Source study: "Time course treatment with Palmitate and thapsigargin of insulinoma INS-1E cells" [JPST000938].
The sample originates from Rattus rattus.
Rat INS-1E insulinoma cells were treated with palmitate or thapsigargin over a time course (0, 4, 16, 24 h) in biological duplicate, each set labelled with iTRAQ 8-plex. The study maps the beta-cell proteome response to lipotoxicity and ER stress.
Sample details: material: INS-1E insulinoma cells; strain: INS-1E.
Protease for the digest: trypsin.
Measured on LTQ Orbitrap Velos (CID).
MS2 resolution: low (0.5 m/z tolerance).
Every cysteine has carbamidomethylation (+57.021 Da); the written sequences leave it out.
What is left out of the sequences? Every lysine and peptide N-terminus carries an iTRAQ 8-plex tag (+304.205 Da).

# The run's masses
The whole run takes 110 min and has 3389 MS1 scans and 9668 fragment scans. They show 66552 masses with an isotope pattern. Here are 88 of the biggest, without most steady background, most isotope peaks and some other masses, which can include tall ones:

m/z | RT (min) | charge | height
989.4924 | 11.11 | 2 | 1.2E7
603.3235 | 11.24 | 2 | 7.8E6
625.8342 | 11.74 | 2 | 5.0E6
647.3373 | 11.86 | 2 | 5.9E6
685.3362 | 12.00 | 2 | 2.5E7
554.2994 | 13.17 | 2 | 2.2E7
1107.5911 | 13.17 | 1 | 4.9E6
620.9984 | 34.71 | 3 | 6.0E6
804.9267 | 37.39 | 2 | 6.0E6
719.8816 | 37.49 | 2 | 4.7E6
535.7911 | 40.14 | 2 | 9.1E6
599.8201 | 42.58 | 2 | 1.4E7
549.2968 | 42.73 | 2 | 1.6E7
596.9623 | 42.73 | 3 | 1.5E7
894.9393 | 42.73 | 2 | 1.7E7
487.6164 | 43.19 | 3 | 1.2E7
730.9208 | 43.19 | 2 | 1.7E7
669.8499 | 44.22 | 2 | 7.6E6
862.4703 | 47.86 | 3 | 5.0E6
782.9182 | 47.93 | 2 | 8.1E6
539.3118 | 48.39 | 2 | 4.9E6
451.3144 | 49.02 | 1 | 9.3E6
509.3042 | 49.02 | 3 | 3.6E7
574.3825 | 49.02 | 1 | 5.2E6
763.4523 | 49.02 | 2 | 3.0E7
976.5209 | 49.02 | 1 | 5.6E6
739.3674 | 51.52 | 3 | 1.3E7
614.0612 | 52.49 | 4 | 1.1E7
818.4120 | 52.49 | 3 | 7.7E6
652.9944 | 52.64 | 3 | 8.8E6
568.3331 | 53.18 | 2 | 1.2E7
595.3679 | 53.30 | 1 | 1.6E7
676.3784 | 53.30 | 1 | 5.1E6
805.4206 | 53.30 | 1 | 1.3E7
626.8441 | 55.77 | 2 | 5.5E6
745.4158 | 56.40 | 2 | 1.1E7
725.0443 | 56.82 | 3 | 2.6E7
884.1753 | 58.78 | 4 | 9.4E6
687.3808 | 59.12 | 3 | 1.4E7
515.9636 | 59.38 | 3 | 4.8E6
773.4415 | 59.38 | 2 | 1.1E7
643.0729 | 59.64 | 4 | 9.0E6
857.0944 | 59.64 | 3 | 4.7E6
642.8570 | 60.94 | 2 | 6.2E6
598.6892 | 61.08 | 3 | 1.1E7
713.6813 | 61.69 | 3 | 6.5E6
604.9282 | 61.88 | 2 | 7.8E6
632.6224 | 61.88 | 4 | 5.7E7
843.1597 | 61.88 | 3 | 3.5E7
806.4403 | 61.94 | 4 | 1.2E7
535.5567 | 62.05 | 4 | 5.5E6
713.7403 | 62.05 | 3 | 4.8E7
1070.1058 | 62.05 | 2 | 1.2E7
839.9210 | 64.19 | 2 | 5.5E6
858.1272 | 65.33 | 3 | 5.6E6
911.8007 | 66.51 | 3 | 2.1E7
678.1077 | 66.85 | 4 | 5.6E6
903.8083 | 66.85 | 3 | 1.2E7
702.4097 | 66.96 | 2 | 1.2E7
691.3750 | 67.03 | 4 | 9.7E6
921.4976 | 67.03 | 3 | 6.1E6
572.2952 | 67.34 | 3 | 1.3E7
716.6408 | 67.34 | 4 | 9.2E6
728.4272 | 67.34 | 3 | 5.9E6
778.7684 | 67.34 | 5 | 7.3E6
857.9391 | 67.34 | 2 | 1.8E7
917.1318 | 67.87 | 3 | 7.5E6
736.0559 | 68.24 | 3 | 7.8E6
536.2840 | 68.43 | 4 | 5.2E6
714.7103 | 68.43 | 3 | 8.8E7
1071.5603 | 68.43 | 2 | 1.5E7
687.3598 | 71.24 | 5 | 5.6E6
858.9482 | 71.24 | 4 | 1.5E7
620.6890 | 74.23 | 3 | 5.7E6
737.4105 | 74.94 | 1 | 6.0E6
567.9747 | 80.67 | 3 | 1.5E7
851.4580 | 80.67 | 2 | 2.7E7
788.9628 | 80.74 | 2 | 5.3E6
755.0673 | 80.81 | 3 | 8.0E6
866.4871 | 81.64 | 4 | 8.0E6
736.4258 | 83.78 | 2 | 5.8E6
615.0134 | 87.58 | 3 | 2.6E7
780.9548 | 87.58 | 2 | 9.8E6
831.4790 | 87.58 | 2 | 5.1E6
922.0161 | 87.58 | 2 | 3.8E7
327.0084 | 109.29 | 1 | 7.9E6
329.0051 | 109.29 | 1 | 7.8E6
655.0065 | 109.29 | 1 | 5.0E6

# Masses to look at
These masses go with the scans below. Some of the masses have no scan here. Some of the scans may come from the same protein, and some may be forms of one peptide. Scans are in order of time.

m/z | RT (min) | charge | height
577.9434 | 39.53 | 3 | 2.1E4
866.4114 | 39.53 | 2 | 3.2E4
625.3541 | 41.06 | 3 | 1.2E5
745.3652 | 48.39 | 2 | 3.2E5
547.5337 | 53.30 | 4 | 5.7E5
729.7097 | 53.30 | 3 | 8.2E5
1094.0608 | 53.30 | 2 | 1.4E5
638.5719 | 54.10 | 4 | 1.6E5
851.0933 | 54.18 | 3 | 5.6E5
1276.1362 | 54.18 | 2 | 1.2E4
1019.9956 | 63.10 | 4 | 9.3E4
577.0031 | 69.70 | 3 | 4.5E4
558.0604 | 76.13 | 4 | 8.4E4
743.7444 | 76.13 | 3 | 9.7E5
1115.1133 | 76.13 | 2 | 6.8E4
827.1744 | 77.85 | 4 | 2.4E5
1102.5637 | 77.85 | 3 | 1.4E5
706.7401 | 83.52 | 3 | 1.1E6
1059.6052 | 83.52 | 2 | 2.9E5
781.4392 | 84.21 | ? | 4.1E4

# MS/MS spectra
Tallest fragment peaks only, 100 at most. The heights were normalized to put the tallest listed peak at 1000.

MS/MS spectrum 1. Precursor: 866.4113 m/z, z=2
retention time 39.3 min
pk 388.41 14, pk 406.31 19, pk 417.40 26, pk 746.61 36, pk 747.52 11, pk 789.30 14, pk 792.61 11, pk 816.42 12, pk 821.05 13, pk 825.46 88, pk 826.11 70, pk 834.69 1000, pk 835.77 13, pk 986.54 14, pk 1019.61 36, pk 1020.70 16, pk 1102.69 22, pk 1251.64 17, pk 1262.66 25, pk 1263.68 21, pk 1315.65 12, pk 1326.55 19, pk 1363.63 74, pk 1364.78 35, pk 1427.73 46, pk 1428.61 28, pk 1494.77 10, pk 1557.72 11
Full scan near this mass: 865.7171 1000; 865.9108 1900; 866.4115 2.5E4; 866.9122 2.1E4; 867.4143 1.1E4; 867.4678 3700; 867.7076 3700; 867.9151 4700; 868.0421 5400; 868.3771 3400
Peak identities:
406.31,b(1)+
417.40,y(3)+
746.61,y(6)+
747.52,y(6)+ iso1
986.54,b(6)+
1019.61,y(9)+
1020.70,y(9)+ iso1
1315.65,b(9)+
1557.72,b(11)+
Best hit: TCM[+15.9949]GSESLELER - fairly high, 90%

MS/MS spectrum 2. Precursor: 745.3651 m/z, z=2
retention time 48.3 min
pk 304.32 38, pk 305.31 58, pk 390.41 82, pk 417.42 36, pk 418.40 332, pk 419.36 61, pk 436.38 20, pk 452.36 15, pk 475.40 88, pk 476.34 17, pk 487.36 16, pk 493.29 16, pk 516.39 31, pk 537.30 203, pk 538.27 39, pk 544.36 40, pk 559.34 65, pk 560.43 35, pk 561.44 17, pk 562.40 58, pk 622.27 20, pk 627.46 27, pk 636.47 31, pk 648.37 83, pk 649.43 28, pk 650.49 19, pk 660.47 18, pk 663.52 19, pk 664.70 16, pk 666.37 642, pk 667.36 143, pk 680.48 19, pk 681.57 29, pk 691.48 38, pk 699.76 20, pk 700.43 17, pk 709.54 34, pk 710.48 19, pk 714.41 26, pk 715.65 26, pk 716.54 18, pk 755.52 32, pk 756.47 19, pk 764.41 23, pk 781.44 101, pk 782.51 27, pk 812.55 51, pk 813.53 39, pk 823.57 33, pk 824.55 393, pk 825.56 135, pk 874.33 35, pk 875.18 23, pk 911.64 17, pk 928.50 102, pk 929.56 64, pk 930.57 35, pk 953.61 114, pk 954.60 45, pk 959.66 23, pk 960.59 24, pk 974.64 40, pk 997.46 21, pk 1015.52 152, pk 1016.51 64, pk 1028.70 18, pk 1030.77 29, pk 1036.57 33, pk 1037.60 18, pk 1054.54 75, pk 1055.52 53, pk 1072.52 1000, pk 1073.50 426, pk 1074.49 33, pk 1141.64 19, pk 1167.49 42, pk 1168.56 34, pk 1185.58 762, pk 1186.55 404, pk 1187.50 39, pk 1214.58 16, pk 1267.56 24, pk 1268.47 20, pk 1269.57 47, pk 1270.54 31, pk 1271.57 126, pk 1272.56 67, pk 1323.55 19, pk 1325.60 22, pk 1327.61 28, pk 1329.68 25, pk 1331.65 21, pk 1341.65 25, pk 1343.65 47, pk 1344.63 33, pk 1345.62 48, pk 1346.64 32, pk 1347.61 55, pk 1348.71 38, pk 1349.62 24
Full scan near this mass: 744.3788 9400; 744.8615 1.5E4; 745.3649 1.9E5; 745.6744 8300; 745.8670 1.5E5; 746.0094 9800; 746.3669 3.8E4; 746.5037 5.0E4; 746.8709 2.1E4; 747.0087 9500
Peak identities:
390.41,a(1)+
418.40,b(1)+
419.36,b(1)+ iso1
436.38,y(3)+
475.40,b(2)+
476.34,b(2)+ iso1
537.30,y(4)+
538.27,y(4)+ iso1
544.36,b(3)-H2O+
562.40,b(3)+
648.37,y(5)-H2O+
666.37,y(5)+
667.36,y(5)+ iso1
681.57,a(4)+
691.48,b(4)-H2O+
709.54,b(4)+
710.48,b(4)+ iso1
764.41,y(6)-NH3+
781.44,y(6)+
782.51,y(6)+ iso1
824.55,b(5)+
825.56,b(5)+ iso1
928.50,y(7)+
929.56,y(7)+ iso1
953.61,b(6)+
954.60,b(6)+ iso1
997.46,y(8)-H2O+
1015.52,y(8)+
1016.51,y(8)+ iso1
1036.57,b(7)-H2O+
1037.60,b(7)-H2O+ iso1
1072.52,y(9)+
1073.50,y(9)+ iso1
Best hit: IGSFDETCTR - high, 99%

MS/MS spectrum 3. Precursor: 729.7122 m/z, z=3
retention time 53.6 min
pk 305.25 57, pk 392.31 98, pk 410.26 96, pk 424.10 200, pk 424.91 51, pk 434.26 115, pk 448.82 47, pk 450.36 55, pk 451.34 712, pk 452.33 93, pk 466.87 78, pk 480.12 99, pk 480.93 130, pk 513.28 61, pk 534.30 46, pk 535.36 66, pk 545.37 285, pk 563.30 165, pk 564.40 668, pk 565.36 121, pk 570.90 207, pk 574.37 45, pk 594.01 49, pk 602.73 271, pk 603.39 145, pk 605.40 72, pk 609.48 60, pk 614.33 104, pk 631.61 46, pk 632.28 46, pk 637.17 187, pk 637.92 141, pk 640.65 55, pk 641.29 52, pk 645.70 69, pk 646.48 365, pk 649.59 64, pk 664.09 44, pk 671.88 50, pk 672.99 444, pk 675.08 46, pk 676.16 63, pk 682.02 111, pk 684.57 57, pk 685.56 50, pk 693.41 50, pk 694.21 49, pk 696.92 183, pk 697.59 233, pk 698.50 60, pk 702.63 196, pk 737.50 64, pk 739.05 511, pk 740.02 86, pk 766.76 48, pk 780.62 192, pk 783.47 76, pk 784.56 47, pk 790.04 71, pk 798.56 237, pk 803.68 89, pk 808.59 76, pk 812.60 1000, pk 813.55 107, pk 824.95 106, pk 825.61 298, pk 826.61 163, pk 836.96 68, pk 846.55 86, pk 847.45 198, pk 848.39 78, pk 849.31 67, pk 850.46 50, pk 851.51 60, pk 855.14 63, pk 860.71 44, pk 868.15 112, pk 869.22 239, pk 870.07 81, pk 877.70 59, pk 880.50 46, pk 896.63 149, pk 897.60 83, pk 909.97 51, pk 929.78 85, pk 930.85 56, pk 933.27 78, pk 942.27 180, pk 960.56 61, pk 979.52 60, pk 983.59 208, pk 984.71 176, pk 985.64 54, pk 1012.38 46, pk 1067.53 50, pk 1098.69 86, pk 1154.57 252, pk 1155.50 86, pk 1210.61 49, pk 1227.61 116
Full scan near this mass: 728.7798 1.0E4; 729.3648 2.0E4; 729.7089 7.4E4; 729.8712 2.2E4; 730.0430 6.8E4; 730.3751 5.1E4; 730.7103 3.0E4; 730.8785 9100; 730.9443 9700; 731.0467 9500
Peak identities:
434.26,b(1)+
448.82,y(5)++
451.34,y(1)+
452.33,y(1)+ iso1
480.93,b(5)++
535.36,a(2)+
545.37,b(6)++ or b(2)-H2O+
563.30,b(2)+
564.40,y(2)+
565.36,y(2)+ iso1
602.73,b(7)++
614.33,y(8)++
646.48,b(8)++
672.99,b(9)-H2O++
682.02,b(9)++
739.05,b(10)++
812.60,b(11)++
825.61,y(4)+
826.61,y(4)+ iso1
847.45,b(4)+
848.39,b(4)+ iso1
869.22,b(12)++ or y(12)-NH3++
896.63,y(5)+
897.60,y(5)+ iso1
960.56,b(5)+
983.59,y(6)+
1098.69,y(7)+
1227.61,y(8)+
Best hit: EEM[+15.9949]HLEDSANFIK - fairly high, 95%

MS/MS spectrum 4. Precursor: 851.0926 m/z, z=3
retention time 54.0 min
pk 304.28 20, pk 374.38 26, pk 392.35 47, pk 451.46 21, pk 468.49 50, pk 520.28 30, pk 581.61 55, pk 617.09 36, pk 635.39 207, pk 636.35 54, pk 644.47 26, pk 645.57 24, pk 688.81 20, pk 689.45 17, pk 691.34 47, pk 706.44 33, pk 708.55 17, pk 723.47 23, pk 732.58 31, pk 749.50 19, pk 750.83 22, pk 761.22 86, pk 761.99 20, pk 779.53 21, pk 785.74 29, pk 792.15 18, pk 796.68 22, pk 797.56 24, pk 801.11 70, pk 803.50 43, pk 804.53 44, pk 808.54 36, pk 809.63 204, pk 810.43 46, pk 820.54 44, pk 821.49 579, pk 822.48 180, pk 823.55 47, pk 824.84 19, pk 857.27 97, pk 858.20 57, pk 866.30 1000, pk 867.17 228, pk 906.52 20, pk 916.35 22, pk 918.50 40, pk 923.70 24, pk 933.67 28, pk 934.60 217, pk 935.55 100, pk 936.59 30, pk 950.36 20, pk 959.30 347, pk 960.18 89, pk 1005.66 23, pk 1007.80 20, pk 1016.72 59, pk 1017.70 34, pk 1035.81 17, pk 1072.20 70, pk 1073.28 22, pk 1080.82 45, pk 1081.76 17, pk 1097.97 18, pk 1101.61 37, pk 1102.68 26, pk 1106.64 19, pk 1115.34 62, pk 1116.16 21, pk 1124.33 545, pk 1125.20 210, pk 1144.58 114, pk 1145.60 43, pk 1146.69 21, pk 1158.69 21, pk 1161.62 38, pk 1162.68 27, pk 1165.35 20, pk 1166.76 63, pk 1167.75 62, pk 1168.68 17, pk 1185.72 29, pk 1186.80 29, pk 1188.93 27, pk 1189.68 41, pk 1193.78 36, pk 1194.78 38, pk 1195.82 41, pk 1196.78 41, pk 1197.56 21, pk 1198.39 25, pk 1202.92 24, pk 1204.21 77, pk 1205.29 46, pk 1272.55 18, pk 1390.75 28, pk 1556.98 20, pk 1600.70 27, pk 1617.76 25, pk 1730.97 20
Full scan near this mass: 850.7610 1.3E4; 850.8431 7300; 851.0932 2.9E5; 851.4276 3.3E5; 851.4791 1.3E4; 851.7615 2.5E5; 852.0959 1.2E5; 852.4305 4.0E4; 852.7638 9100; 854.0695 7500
Peak identities:
392.35,b(1)+
520.28,b(2)+
617.09,y(10)++
635.39,b(3)+
688.81,y(12)++
706.44,b(4)+
732.58,y(13)++
761.22,y(14)++
809.63,y(15)++
821.49,y(6)+ or b(5)+
857.27,y(16)-H2O++ or b(15)-H2O++
866.30,y(16)++ or b(15)++
906.52,a(6)+
918.50,y(7)-NH3+
923.70,y(17)++
934.60,b(6)+
935.55,y(7)+
936.59,y(7)+ iso1
959.30,y(18)++
1016.72,y(19)++
1124.33,b(19)++
1144.58,y(9)-NH3+
1145.60,y(9)-NH3+ iso1
1158.69,b(9)-NH3+
1161.62,y(9)+
1162.68,y(9)+ iso1
1390.75,b(12)+
1617.76,y(15)+
Best hit: SQDADLPGSSGAPENLTFRER - high, 98%

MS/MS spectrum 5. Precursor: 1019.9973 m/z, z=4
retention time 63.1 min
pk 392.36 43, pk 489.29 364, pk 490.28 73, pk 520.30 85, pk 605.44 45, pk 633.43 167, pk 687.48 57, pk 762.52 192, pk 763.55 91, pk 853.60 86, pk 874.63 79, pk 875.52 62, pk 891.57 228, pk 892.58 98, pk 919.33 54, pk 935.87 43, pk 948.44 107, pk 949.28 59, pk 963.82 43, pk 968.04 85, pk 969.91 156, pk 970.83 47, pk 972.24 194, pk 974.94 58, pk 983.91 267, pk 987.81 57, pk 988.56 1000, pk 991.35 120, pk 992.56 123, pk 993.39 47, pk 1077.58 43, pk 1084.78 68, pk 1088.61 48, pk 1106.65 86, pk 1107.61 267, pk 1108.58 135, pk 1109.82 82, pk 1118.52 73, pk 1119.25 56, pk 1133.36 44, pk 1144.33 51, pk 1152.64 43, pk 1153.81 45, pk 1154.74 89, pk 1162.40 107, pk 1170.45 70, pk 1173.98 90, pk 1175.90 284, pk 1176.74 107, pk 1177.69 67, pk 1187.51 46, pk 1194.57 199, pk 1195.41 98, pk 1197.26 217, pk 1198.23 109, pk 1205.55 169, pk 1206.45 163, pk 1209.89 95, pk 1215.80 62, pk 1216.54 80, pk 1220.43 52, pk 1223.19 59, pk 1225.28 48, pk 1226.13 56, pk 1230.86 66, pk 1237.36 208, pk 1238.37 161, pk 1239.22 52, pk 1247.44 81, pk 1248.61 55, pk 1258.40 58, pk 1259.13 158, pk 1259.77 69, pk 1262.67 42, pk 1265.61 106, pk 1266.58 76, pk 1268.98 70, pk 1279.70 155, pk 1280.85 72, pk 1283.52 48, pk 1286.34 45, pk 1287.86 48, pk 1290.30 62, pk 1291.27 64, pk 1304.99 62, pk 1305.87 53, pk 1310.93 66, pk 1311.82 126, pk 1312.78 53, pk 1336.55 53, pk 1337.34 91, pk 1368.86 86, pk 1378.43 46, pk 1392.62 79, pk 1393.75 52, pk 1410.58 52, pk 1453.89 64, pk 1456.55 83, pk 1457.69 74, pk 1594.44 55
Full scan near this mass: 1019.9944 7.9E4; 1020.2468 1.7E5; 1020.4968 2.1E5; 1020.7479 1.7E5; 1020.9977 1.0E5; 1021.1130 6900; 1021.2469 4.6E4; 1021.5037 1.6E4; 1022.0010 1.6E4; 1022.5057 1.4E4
Peak identities:
392.36,b(1)+
489.29,y(4)+
490.28,y(4)+ iso1
520.30,b(2)+
605.44,a(3)+
633.43,b(3)+
762.52,b(4)+
763.55,b(4)+ iso1
891.57,b(5)+
892.58,b(5)+ iso1
992.56,b(6)+ or y(8)+
1107.61,b(7)+
1108.58,b(7)+ iso1
1194.57,b(8)+ or y(17)++
1197.26,b(25)+++
1368.86,y(20)++
1456.55,b(10)+ or b(20)-H2O++
Best hit: SQIEETDSM[+15.9949]DFSSM[+31.9898]TLTQIKRQEMDSQVR - low, 45% / SQIEETDSM[+15.9949]DFSSMTLTQIKRQEM[+31.9898]DSQVR - very low, 35%
The site of the modification is ambiguous.

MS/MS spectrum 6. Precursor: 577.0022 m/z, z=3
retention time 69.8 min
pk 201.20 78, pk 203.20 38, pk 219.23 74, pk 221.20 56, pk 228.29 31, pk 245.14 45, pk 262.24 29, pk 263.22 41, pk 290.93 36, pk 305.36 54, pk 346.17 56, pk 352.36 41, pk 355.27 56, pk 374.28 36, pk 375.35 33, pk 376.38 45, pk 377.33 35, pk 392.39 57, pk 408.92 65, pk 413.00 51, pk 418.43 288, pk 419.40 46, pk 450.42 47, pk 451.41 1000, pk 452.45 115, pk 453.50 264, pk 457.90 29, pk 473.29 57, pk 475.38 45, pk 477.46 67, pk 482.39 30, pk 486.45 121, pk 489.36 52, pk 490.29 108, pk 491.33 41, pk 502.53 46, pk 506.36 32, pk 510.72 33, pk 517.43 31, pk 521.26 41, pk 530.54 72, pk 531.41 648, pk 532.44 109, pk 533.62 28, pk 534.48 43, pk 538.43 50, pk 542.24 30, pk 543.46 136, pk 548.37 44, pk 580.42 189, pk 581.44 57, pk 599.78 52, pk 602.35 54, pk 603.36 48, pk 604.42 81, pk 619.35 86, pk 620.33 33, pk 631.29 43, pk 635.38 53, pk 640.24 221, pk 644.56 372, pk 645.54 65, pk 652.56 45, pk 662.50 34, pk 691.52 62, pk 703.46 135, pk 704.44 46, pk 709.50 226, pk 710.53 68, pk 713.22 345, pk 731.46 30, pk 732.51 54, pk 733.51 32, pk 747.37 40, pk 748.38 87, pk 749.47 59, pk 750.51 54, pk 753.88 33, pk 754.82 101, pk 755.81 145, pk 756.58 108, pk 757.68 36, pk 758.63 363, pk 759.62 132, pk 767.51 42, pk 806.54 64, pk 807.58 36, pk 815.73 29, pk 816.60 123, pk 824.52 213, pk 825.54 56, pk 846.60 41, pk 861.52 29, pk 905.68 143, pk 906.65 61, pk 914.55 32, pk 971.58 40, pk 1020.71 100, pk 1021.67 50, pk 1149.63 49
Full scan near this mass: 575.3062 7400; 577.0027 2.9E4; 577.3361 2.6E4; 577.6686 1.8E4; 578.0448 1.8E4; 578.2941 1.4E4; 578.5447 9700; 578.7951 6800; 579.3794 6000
Peak identities:
418.43,b(1)+
419.40,b(1)+ iso1
451.41,y(1)+
452.45,y(1)+ iso1
453.50,b(5)++
486.45,y(5)++
531.41,b(2)+
532.44,b(2)+ iso1
543.46,y(6)++
580.42,y(2)+
581.44,y(2)+ iso1
640.24,b(8)++
644.56,b(3)+
645.54,b(3)+ iso1
691.52,y(3)-H2O+
709.50,y(3)+
710.53,y(3)+ iso1
758.63,b(4)+
759.62,b(4)+ iso1
824.52,y(4)+
825.54,y(4)+ iso1
905.68,b(5)+
906.65,b(5)+ iso1
971.58,y(5)+
1020.71,b(6)+
1021.67,b(6)+ iso1
Best hit: LILNFDEEK - high, 99%

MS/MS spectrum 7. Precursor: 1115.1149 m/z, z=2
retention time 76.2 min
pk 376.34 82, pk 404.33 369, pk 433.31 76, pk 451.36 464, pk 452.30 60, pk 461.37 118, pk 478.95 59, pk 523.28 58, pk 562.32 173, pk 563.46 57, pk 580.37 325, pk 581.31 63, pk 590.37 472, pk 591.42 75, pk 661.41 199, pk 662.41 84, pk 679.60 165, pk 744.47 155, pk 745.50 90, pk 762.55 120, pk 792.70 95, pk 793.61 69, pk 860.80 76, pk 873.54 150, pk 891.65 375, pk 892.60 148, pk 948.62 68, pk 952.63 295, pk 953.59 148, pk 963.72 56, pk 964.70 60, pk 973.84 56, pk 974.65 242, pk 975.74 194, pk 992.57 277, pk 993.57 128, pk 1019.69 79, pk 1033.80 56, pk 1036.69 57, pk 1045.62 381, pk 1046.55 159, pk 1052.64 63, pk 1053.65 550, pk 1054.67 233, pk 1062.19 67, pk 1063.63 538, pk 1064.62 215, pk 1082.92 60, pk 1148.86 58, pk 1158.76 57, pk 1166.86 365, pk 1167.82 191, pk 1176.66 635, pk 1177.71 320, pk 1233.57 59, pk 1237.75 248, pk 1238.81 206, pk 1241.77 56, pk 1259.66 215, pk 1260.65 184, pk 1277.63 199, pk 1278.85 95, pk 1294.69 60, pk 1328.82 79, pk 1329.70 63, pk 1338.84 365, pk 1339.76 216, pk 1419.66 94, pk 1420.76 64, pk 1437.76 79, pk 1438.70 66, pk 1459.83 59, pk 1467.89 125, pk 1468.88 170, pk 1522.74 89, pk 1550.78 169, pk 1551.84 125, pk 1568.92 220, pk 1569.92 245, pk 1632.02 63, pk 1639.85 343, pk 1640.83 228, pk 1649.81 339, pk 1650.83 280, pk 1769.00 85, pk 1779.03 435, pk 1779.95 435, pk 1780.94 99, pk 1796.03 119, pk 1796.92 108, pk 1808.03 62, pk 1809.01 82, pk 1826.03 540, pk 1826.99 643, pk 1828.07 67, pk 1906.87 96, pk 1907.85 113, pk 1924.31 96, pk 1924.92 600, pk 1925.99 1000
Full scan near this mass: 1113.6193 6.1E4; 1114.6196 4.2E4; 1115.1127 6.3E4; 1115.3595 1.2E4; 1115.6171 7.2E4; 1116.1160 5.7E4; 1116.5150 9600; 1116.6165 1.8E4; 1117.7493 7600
Peak identities:
376.34,a(1)+
404.33,b(1)+
451.36,y(1)+
452.30,y(1)+ iso1
461.37,b(2)+
562.32,a(3)+ or y(2)-H2O+
580.37,y(2)+
581.31,y(2)+ iso1
590.37,b(3)+
591.42,b(3)+ iso1
661.41,b(4)+
679.60,y(3)+
744.47,b(5)-H2O+
745.50,b(5)-H2O+ iso1
762.55,b(5)+
792.70,y(4)+
873.54,b(6)-H2O+
891.65,b(6)+
892.60,b(6)+ iso1
952.63,y(5)+
953.59,y(5)+ iso1
974.65,b(7)-H2O+
992.57,b(7)+
993.57,b(7)+ iso1
1036.69,y(6)-NH3+
1045.62,b(8)-H2O+
1046.55,b(8)-H2O+ iso1
1053.65,y(6)+
1054.67,y(6)+ iso1
1063.63,b(8)+
1064.62,b(8)+ iso1
1158.76,b(9)-H2O+
1166.86,y(7)+
1167.82,y(7)+ iso1
1176.66,b(9)+
1177.71,b(9)+ iso1
1237.75,y(8)+
1238.81,y(8)+ iso1
1259.66,b(10)-H2O+
1260.65,b(10)-H2O+ iso1
1277.63,b(10)+
1338.84,y(9)+
1339.76,y(9)+ iso1
1419.66,b(11)-H2O+
1437.76,b(11)+
1438.70,b(11)+ iso1
1467.89,y(10)+
1550.78,b(12)+
1568.92,y(11)+
1569.92,y(11)+ iso1
1632.02,b(13)-H2O+
1639.85,y(12)+
1640.83,y(12)+ iso1
1649.81,b(13)+
1650.83,b(13)+ iso1
1769.00,y(13)+
1779.03,b(14)+
1779.95,b(14)+ iso1
1808.03,y(14)-H2O+
1809.01,y(14)-NH3+
1826.03,y(14)+
1826.99,y(14)+ iso1
Best hit: VGEATETALTCLVEK - high, 99%

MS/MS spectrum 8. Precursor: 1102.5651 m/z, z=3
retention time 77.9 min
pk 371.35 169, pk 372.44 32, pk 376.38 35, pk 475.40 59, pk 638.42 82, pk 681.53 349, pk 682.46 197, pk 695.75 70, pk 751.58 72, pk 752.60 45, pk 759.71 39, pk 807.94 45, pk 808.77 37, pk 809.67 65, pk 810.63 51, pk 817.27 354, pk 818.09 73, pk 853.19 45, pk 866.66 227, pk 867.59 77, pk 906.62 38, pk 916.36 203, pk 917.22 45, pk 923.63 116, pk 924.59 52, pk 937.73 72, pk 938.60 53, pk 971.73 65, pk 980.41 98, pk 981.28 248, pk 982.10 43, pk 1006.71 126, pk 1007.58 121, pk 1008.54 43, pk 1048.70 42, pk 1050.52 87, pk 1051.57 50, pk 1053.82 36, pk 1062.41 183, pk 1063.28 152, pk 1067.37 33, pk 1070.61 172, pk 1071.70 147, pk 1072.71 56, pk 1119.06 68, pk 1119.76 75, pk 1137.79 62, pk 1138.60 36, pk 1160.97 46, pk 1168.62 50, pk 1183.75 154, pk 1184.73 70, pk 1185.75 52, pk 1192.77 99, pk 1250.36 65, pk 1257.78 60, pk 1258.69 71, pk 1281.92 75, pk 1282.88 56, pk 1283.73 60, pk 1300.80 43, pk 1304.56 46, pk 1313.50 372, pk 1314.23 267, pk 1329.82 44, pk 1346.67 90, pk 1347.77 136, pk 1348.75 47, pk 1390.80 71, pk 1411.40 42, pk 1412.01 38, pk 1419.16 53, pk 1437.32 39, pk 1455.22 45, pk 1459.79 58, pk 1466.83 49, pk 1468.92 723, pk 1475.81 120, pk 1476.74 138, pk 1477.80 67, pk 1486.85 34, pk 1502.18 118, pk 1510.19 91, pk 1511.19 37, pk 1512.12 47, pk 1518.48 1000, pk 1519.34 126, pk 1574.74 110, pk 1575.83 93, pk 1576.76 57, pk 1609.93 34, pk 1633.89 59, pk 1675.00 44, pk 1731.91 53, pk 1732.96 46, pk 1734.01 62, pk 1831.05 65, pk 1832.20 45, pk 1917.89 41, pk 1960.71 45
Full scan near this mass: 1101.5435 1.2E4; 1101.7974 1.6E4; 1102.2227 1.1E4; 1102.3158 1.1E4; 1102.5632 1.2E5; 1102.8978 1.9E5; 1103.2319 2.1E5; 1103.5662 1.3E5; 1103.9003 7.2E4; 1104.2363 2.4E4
Peak identities:
371.35,y(3)+
372.44,y(3)+ iso1
376.38,b(1)+
475.40,b(2)+
638.42,b(3)+
681.53,y(6)+
682.46,y(6)+ iso1
751.58,b(4)+
752.60,b(4)+ iso1
809.67,y(7)+
817.27,b(12)++
866.66,b(13)++
916.36,b(14)++
923.63,y(8)+
924.59,y(8)+ iso1
937.73,b(6)+
938.60,b(6)+ iso1
980.41,b(15)++
1062.41,b(16)++
1070.61,y(9)+
1071.70,y(9)+ iso1
1137.79,b(8)+
1138.60,b(8)+ iso1
1183.75,y(10)+
1184.73,y(10)+ iso1
1313.50,b(20)++
1329.82,y(11)-NH3+
1346.67,y(11)+
1475.81,y(12)+
1476.74,y(12)+ iso1
1574.74,y(13)+
1575.83,y(13)+ iso1
1731.91,b(13)+
1732.96,b(13)+ iso1
1831.05,b(14)+
1832.20,b(14)+ iso1
Best hit: AVYLGELSHDQDVVEYIM[+15.9949]NQPNVVPR - high, 99%

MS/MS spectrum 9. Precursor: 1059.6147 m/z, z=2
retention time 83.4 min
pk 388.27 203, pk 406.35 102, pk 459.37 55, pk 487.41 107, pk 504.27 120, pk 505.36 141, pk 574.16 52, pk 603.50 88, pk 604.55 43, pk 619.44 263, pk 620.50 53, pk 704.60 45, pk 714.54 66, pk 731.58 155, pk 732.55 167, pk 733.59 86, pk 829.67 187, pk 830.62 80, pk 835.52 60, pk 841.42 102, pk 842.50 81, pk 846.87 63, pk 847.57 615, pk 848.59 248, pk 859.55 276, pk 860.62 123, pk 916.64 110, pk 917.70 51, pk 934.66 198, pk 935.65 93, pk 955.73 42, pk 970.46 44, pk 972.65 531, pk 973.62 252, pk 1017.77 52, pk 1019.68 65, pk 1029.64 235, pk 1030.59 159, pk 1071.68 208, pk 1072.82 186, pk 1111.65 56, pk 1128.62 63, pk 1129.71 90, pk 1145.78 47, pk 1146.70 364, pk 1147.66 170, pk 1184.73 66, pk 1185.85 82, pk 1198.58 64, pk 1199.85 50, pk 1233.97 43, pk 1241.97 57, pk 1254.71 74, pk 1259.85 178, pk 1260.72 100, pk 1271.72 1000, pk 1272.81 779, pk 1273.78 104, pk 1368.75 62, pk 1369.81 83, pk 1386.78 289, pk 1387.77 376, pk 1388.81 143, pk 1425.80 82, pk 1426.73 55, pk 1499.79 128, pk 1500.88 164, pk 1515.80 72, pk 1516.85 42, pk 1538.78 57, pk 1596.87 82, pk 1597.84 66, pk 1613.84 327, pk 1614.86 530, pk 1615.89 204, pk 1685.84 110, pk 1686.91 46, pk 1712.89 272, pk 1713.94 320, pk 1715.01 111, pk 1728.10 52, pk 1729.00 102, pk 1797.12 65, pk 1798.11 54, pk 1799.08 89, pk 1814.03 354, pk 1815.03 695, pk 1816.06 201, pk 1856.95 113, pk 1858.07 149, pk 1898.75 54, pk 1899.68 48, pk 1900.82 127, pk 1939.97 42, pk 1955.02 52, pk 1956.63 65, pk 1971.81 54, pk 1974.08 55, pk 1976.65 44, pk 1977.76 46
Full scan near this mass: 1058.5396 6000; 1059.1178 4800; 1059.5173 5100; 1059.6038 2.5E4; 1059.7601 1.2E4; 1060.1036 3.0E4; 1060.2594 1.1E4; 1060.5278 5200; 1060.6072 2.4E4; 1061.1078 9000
Peak identities:
406.35,b(1)+
504.27,y(4)+
505.36,b(2)+
603.50,y(5)+
604.55,y(5)+ iso1
619.44,b(3)+
620.50,b(3)+ iso1
704.60,a(4)+
731.58,y(6)+
732.55,b(4)+
733.59,b(4)+ iso1
829.67,b(5)-H2O+
841.42,y(7)-H2O+
847.57,b(5)+
848.59,b(5)+ iso1
859.55,y(7)+
860.62,y(7)+ iso1
916.64,b(6)-H2O+
934.66,b(6)+
935.65,b(6)+ iso1
972.65,y(8)+
973.62,y(8)+ iso1
1019.68,a(7)+
1029.64,b(7)-H2O+
1071.68,y(9)+
1128.62,b(8)-H2O+
1129.71,b(8)-NH3+
1146.70,b(8)+
1147.66,b(8)+ iso1
1184.73,y(10)+
1254.71,y(11)-NH3+
1259.85,b(9)+
1260.72,b(9)+ iso1
1271.72,y(11)+
1272.81,y(11)+ iso1
1368.75,y(12)-H2O+
1369.81,b(10)-H2O+ or y(12)-NH3+
1386.78,y(12)+
1387.77,b(10)+
1388.81,b(10)+ iso1
1499.79,y(13)+
1515.80,b(11)+
1516.85,b(11)+ iso1
1596.87,b(12)-H2O+ or y(14)-NH3+
1613.84,y(14)+
1614.86,b(12)+
1615.89,b(12)+ iso1
1712.89,y(15)+
1713.94,y(15)+ iso1
1728.10,b(13)+
1856.95,b(14)+
1858.07,b(14)+ iso1
Best hit: TVNLDSLVLQQVLESR - fairly high, 90%

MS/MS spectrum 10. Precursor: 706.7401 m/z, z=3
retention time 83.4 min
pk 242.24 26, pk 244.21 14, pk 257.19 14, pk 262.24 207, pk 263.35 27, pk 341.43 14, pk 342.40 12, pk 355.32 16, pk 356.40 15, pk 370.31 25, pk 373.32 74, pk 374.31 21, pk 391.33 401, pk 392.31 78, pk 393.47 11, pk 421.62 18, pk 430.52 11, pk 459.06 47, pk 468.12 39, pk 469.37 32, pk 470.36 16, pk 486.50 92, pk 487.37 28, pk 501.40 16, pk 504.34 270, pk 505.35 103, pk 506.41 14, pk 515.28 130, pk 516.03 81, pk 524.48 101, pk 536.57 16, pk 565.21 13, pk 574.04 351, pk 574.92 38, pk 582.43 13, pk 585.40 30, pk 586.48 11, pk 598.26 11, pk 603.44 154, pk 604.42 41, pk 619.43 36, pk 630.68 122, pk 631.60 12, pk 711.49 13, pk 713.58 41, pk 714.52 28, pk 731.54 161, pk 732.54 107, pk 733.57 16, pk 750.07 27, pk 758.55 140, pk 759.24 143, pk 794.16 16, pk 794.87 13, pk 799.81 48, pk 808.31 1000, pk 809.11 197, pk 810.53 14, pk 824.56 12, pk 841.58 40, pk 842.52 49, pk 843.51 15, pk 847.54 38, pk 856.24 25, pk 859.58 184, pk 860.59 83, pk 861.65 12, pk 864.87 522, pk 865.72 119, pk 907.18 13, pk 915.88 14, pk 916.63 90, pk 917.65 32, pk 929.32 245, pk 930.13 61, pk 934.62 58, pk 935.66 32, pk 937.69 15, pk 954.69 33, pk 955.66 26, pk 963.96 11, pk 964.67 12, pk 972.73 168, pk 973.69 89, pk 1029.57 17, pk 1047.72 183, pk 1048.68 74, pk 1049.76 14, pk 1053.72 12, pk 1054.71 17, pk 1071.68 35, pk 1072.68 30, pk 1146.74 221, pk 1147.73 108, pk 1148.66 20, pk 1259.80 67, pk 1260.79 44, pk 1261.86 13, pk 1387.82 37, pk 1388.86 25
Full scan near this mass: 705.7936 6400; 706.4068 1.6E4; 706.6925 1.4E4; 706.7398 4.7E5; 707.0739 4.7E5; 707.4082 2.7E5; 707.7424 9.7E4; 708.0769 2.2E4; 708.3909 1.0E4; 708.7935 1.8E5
Same neutral mass as scan 9, in a different charge state and at about the same time. The peaks in common include scan 9's b(8)+, b(9)+, b(10)+, y(4)+, y(5)+, y(6)+, y(7)+ and y(9)+.
Peak identities:
262.24,y(2)+
373.32,y(3)-H2O+
391.33,y(3)+
392.31,y(3)+ iso1
504.34,y(4)+
524.48,b(7)++
574.04,b(8)++
585.40,y(5)-H2O+
586.48,y(5)-H2O+ iso1
603.44,y(5)+
604.42,y(5)+ iso1
619.43,b(3)+
630.68,b(9)++
713.58,y(6)-H2O+
731.54,y(6)+
758.55,b(11)++
808.31,b(12)++
841.58,y(7)-H2O+
842.52,y(7)-NH3+
843.51,y(7)-NH3+ iso1
847.54,b(5)+
859.58,y(7)+
860.59,y(7)+ iso1
864.87,b(13)++
916.63,b(6)-H2O+
929.32,b(14)++
934.62,b(6)+
935.66,b(6)+ iso1
954.69,y(8)-H2O+
972.73,y(8)+ or b(15)++
1047.72,b(7)+
1048.68,b(7)+ iso1
1071.68,y(9)+
1072.68,y(9)+ iso1
1146.74,b(8)+
1147.73,b(8)+ iso1
1259.80,b(9)+
1260.79,b(9)+ iso1
1387.82,b(10)+
1388.86,b(10)+ iso1
Best hit: TVNLDSLVLQQVLESR - high, 99%

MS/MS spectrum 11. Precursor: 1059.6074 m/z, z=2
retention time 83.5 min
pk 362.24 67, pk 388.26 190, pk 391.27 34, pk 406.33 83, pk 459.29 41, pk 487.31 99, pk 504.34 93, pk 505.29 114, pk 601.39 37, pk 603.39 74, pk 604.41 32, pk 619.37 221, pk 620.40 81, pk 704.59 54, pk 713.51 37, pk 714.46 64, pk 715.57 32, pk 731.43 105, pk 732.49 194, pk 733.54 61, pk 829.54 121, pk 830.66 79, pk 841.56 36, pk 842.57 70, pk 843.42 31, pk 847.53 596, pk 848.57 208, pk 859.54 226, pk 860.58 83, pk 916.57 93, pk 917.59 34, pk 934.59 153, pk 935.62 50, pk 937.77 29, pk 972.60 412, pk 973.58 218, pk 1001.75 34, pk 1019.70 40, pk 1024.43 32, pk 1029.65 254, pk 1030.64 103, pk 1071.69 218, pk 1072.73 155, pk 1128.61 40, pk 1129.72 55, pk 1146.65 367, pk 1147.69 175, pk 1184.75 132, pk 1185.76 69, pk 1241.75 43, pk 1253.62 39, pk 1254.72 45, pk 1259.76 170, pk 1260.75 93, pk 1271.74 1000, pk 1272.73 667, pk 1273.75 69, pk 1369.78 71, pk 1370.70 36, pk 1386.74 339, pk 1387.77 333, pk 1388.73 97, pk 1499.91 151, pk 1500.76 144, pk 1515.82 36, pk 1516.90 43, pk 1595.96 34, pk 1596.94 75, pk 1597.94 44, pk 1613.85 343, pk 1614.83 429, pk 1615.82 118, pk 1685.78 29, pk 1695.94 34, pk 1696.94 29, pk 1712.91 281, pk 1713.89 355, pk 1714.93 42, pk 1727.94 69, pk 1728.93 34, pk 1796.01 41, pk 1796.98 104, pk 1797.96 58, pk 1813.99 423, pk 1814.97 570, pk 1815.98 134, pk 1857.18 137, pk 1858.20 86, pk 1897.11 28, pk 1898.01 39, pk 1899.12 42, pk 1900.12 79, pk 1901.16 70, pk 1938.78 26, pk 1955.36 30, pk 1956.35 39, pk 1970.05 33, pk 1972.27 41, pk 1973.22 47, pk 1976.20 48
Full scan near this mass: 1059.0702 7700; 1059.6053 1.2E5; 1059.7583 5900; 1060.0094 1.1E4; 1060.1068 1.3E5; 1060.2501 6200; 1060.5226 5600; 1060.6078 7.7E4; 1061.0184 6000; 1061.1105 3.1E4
The same neutral mass as scan 10, in a different charge state and at about the same time. The peaks in common include scan 10's b(8)+, b(9)+, y(3)+, y(4)+, y(5)+, y(6)+, y(7)+ and y(9)+.
Peak identities:
391.27,y(3)+
406.33,b(1)+
487.31,b(2)-H2O+ or y(4)-NH3+
504.34,y(4)+
505.29,b(2)+
601.39,b(3)-H2O+
603.39,y(5)+
604.41,y(5)+ iso1
619.37,b(3)+
620.40,b(3)+ iso1
704.59,a(4)+
731.43,y(6)+
732.49,b(4)+
733.54,b(4)+ iso1
829.54,b(5)-H2O+
830.66,b(5)-H2O+ iso1
841.56,y(7)-H2O+
847.53,b(5)+
848.57,b(5)+ iso1
859.54,y(7)+
860.58,y(7)+ iso1
916.57,b(6)-H2O+
934.59,b(6)+
935.62,b(6)+ iso1
972.60,y(8)+
973.58,y(8)+ iso1
1019.70,a(7)+
1029.65,b(7)-H2O+
1071.69,y(9)+
1072.73,y(9)+ iso1
1128.61,b(8)-H2O+
1129.72,b(8)-NH3+
1146.65,b(8)+
1147.69,b(8)+ iso1
1184.75,y(10)+
1185.76,y(10)+ iso1
1241.75,b(9)-H2O+
1254.72,y(11)-NH3+
1259.76,b(9)+
1260.75,b(9)+ iso1
1271.74,y(11)+
1272.73,y(11)+ iso1
1386.74,y(12)+
1499.91,y(13)+
1500.76,y(13)+ iso1
1515.82,b(11)+
1595.96,y(14)-H2O+
1613.85,y(14)+
1614.83,b(12)+
1615.82,b(12)+ iso1
1695.94,y(15)-NH3+
1696.94,y(15)-NH3+ iso1
1712.91,y(15)+
1713.89,y(15)+ iso1
1727.94,b(13)+
1728.93,b(13)+ iso1
1857.18,b(14)+
1858.20,b(14)+ iso1
Best hit: TVNLDSLVLQQVLESR - high, 99%

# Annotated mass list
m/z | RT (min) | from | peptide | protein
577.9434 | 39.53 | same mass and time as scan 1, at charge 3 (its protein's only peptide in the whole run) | TCM[+15.9949]GSESLELER | Mterf4 (rests on one peptide)
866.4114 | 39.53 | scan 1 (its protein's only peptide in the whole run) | TCM[+15.9949]GSESLELER | Mterf4 (rests on one peptide)
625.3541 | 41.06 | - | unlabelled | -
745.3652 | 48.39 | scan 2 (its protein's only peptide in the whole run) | IGSFDETCTR | Pdpk1 (rests on one peptide)
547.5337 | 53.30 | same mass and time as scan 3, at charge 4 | EEM[+15.9949]HLEDSANFIK | Atp2a2
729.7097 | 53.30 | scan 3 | EEM[+15.9949]HLEDSANFIK | Atp2a2
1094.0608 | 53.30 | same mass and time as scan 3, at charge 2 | EEM[+15.9949]HLEDSANFIK | Atp2a2
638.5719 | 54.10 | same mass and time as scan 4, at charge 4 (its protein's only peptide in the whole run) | SQDADLPGSSGAPENLTFRER | Afdn (rests on one peptide)
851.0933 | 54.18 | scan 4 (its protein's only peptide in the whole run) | SQDADLPGSSGAPENLTFRER | Afdn (rests on one peptide)
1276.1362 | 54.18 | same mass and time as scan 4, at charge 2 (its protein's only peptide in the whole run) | SQDADLPGSSGAPENLTFRER | Afdn (rests on one peptide)
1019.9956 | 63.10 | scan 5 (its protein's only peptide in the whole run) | SQIEETDSM[+15.9949]DFSSM[+31.9898]TLTQIKRQEMDSQVR (only a guess) | Hip1, if the peptide is right (rests on one peptide)
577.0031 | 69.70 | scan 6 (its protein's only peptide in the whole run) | LILNFDEEK | Nol12 (rests on one peptide)
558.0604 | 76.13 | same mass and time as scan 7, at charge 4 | VGEATETALTCLVEK | Atp2a2 (or a close relative)
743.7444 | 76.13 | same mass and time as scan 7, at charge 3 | VGEATETALTCLVEK | Atp2a2 (or a close relative)
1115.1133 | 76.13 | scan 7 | VGEATETALTCLVEK | Atp2a2 (or a close relative)
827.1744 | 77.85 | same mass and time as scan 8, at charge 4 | AVYLGELSHDQDVVEYIM[+15.9949]NQPNVVPR | Uggt1
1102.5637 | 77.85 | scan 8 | AVYLGELSHDQDVVEYIM[+15.9949]NQPNVVPR | Uggt1
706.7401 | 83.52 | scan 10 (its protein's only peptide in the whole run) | TVNLDSLVLQQVLESR | Gsdme (rests on one peptide)
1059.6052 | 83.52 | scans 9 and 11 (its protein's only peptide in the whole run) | TVNLDSLVLQQVLESR | Gsdme (rests on one peptide)
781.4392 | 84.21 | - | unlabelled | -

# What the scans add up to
- Scans 3 and 7: 2 peptides of Sarcoplasmic/endoplasmic reticulum calcium ATPase 2 (Atp2a2, P11507, Rattus norvegicus). These scans cover residues 437-451 and 573-585 of its 1043 residues. 1 of the peptides could also come from a close relative.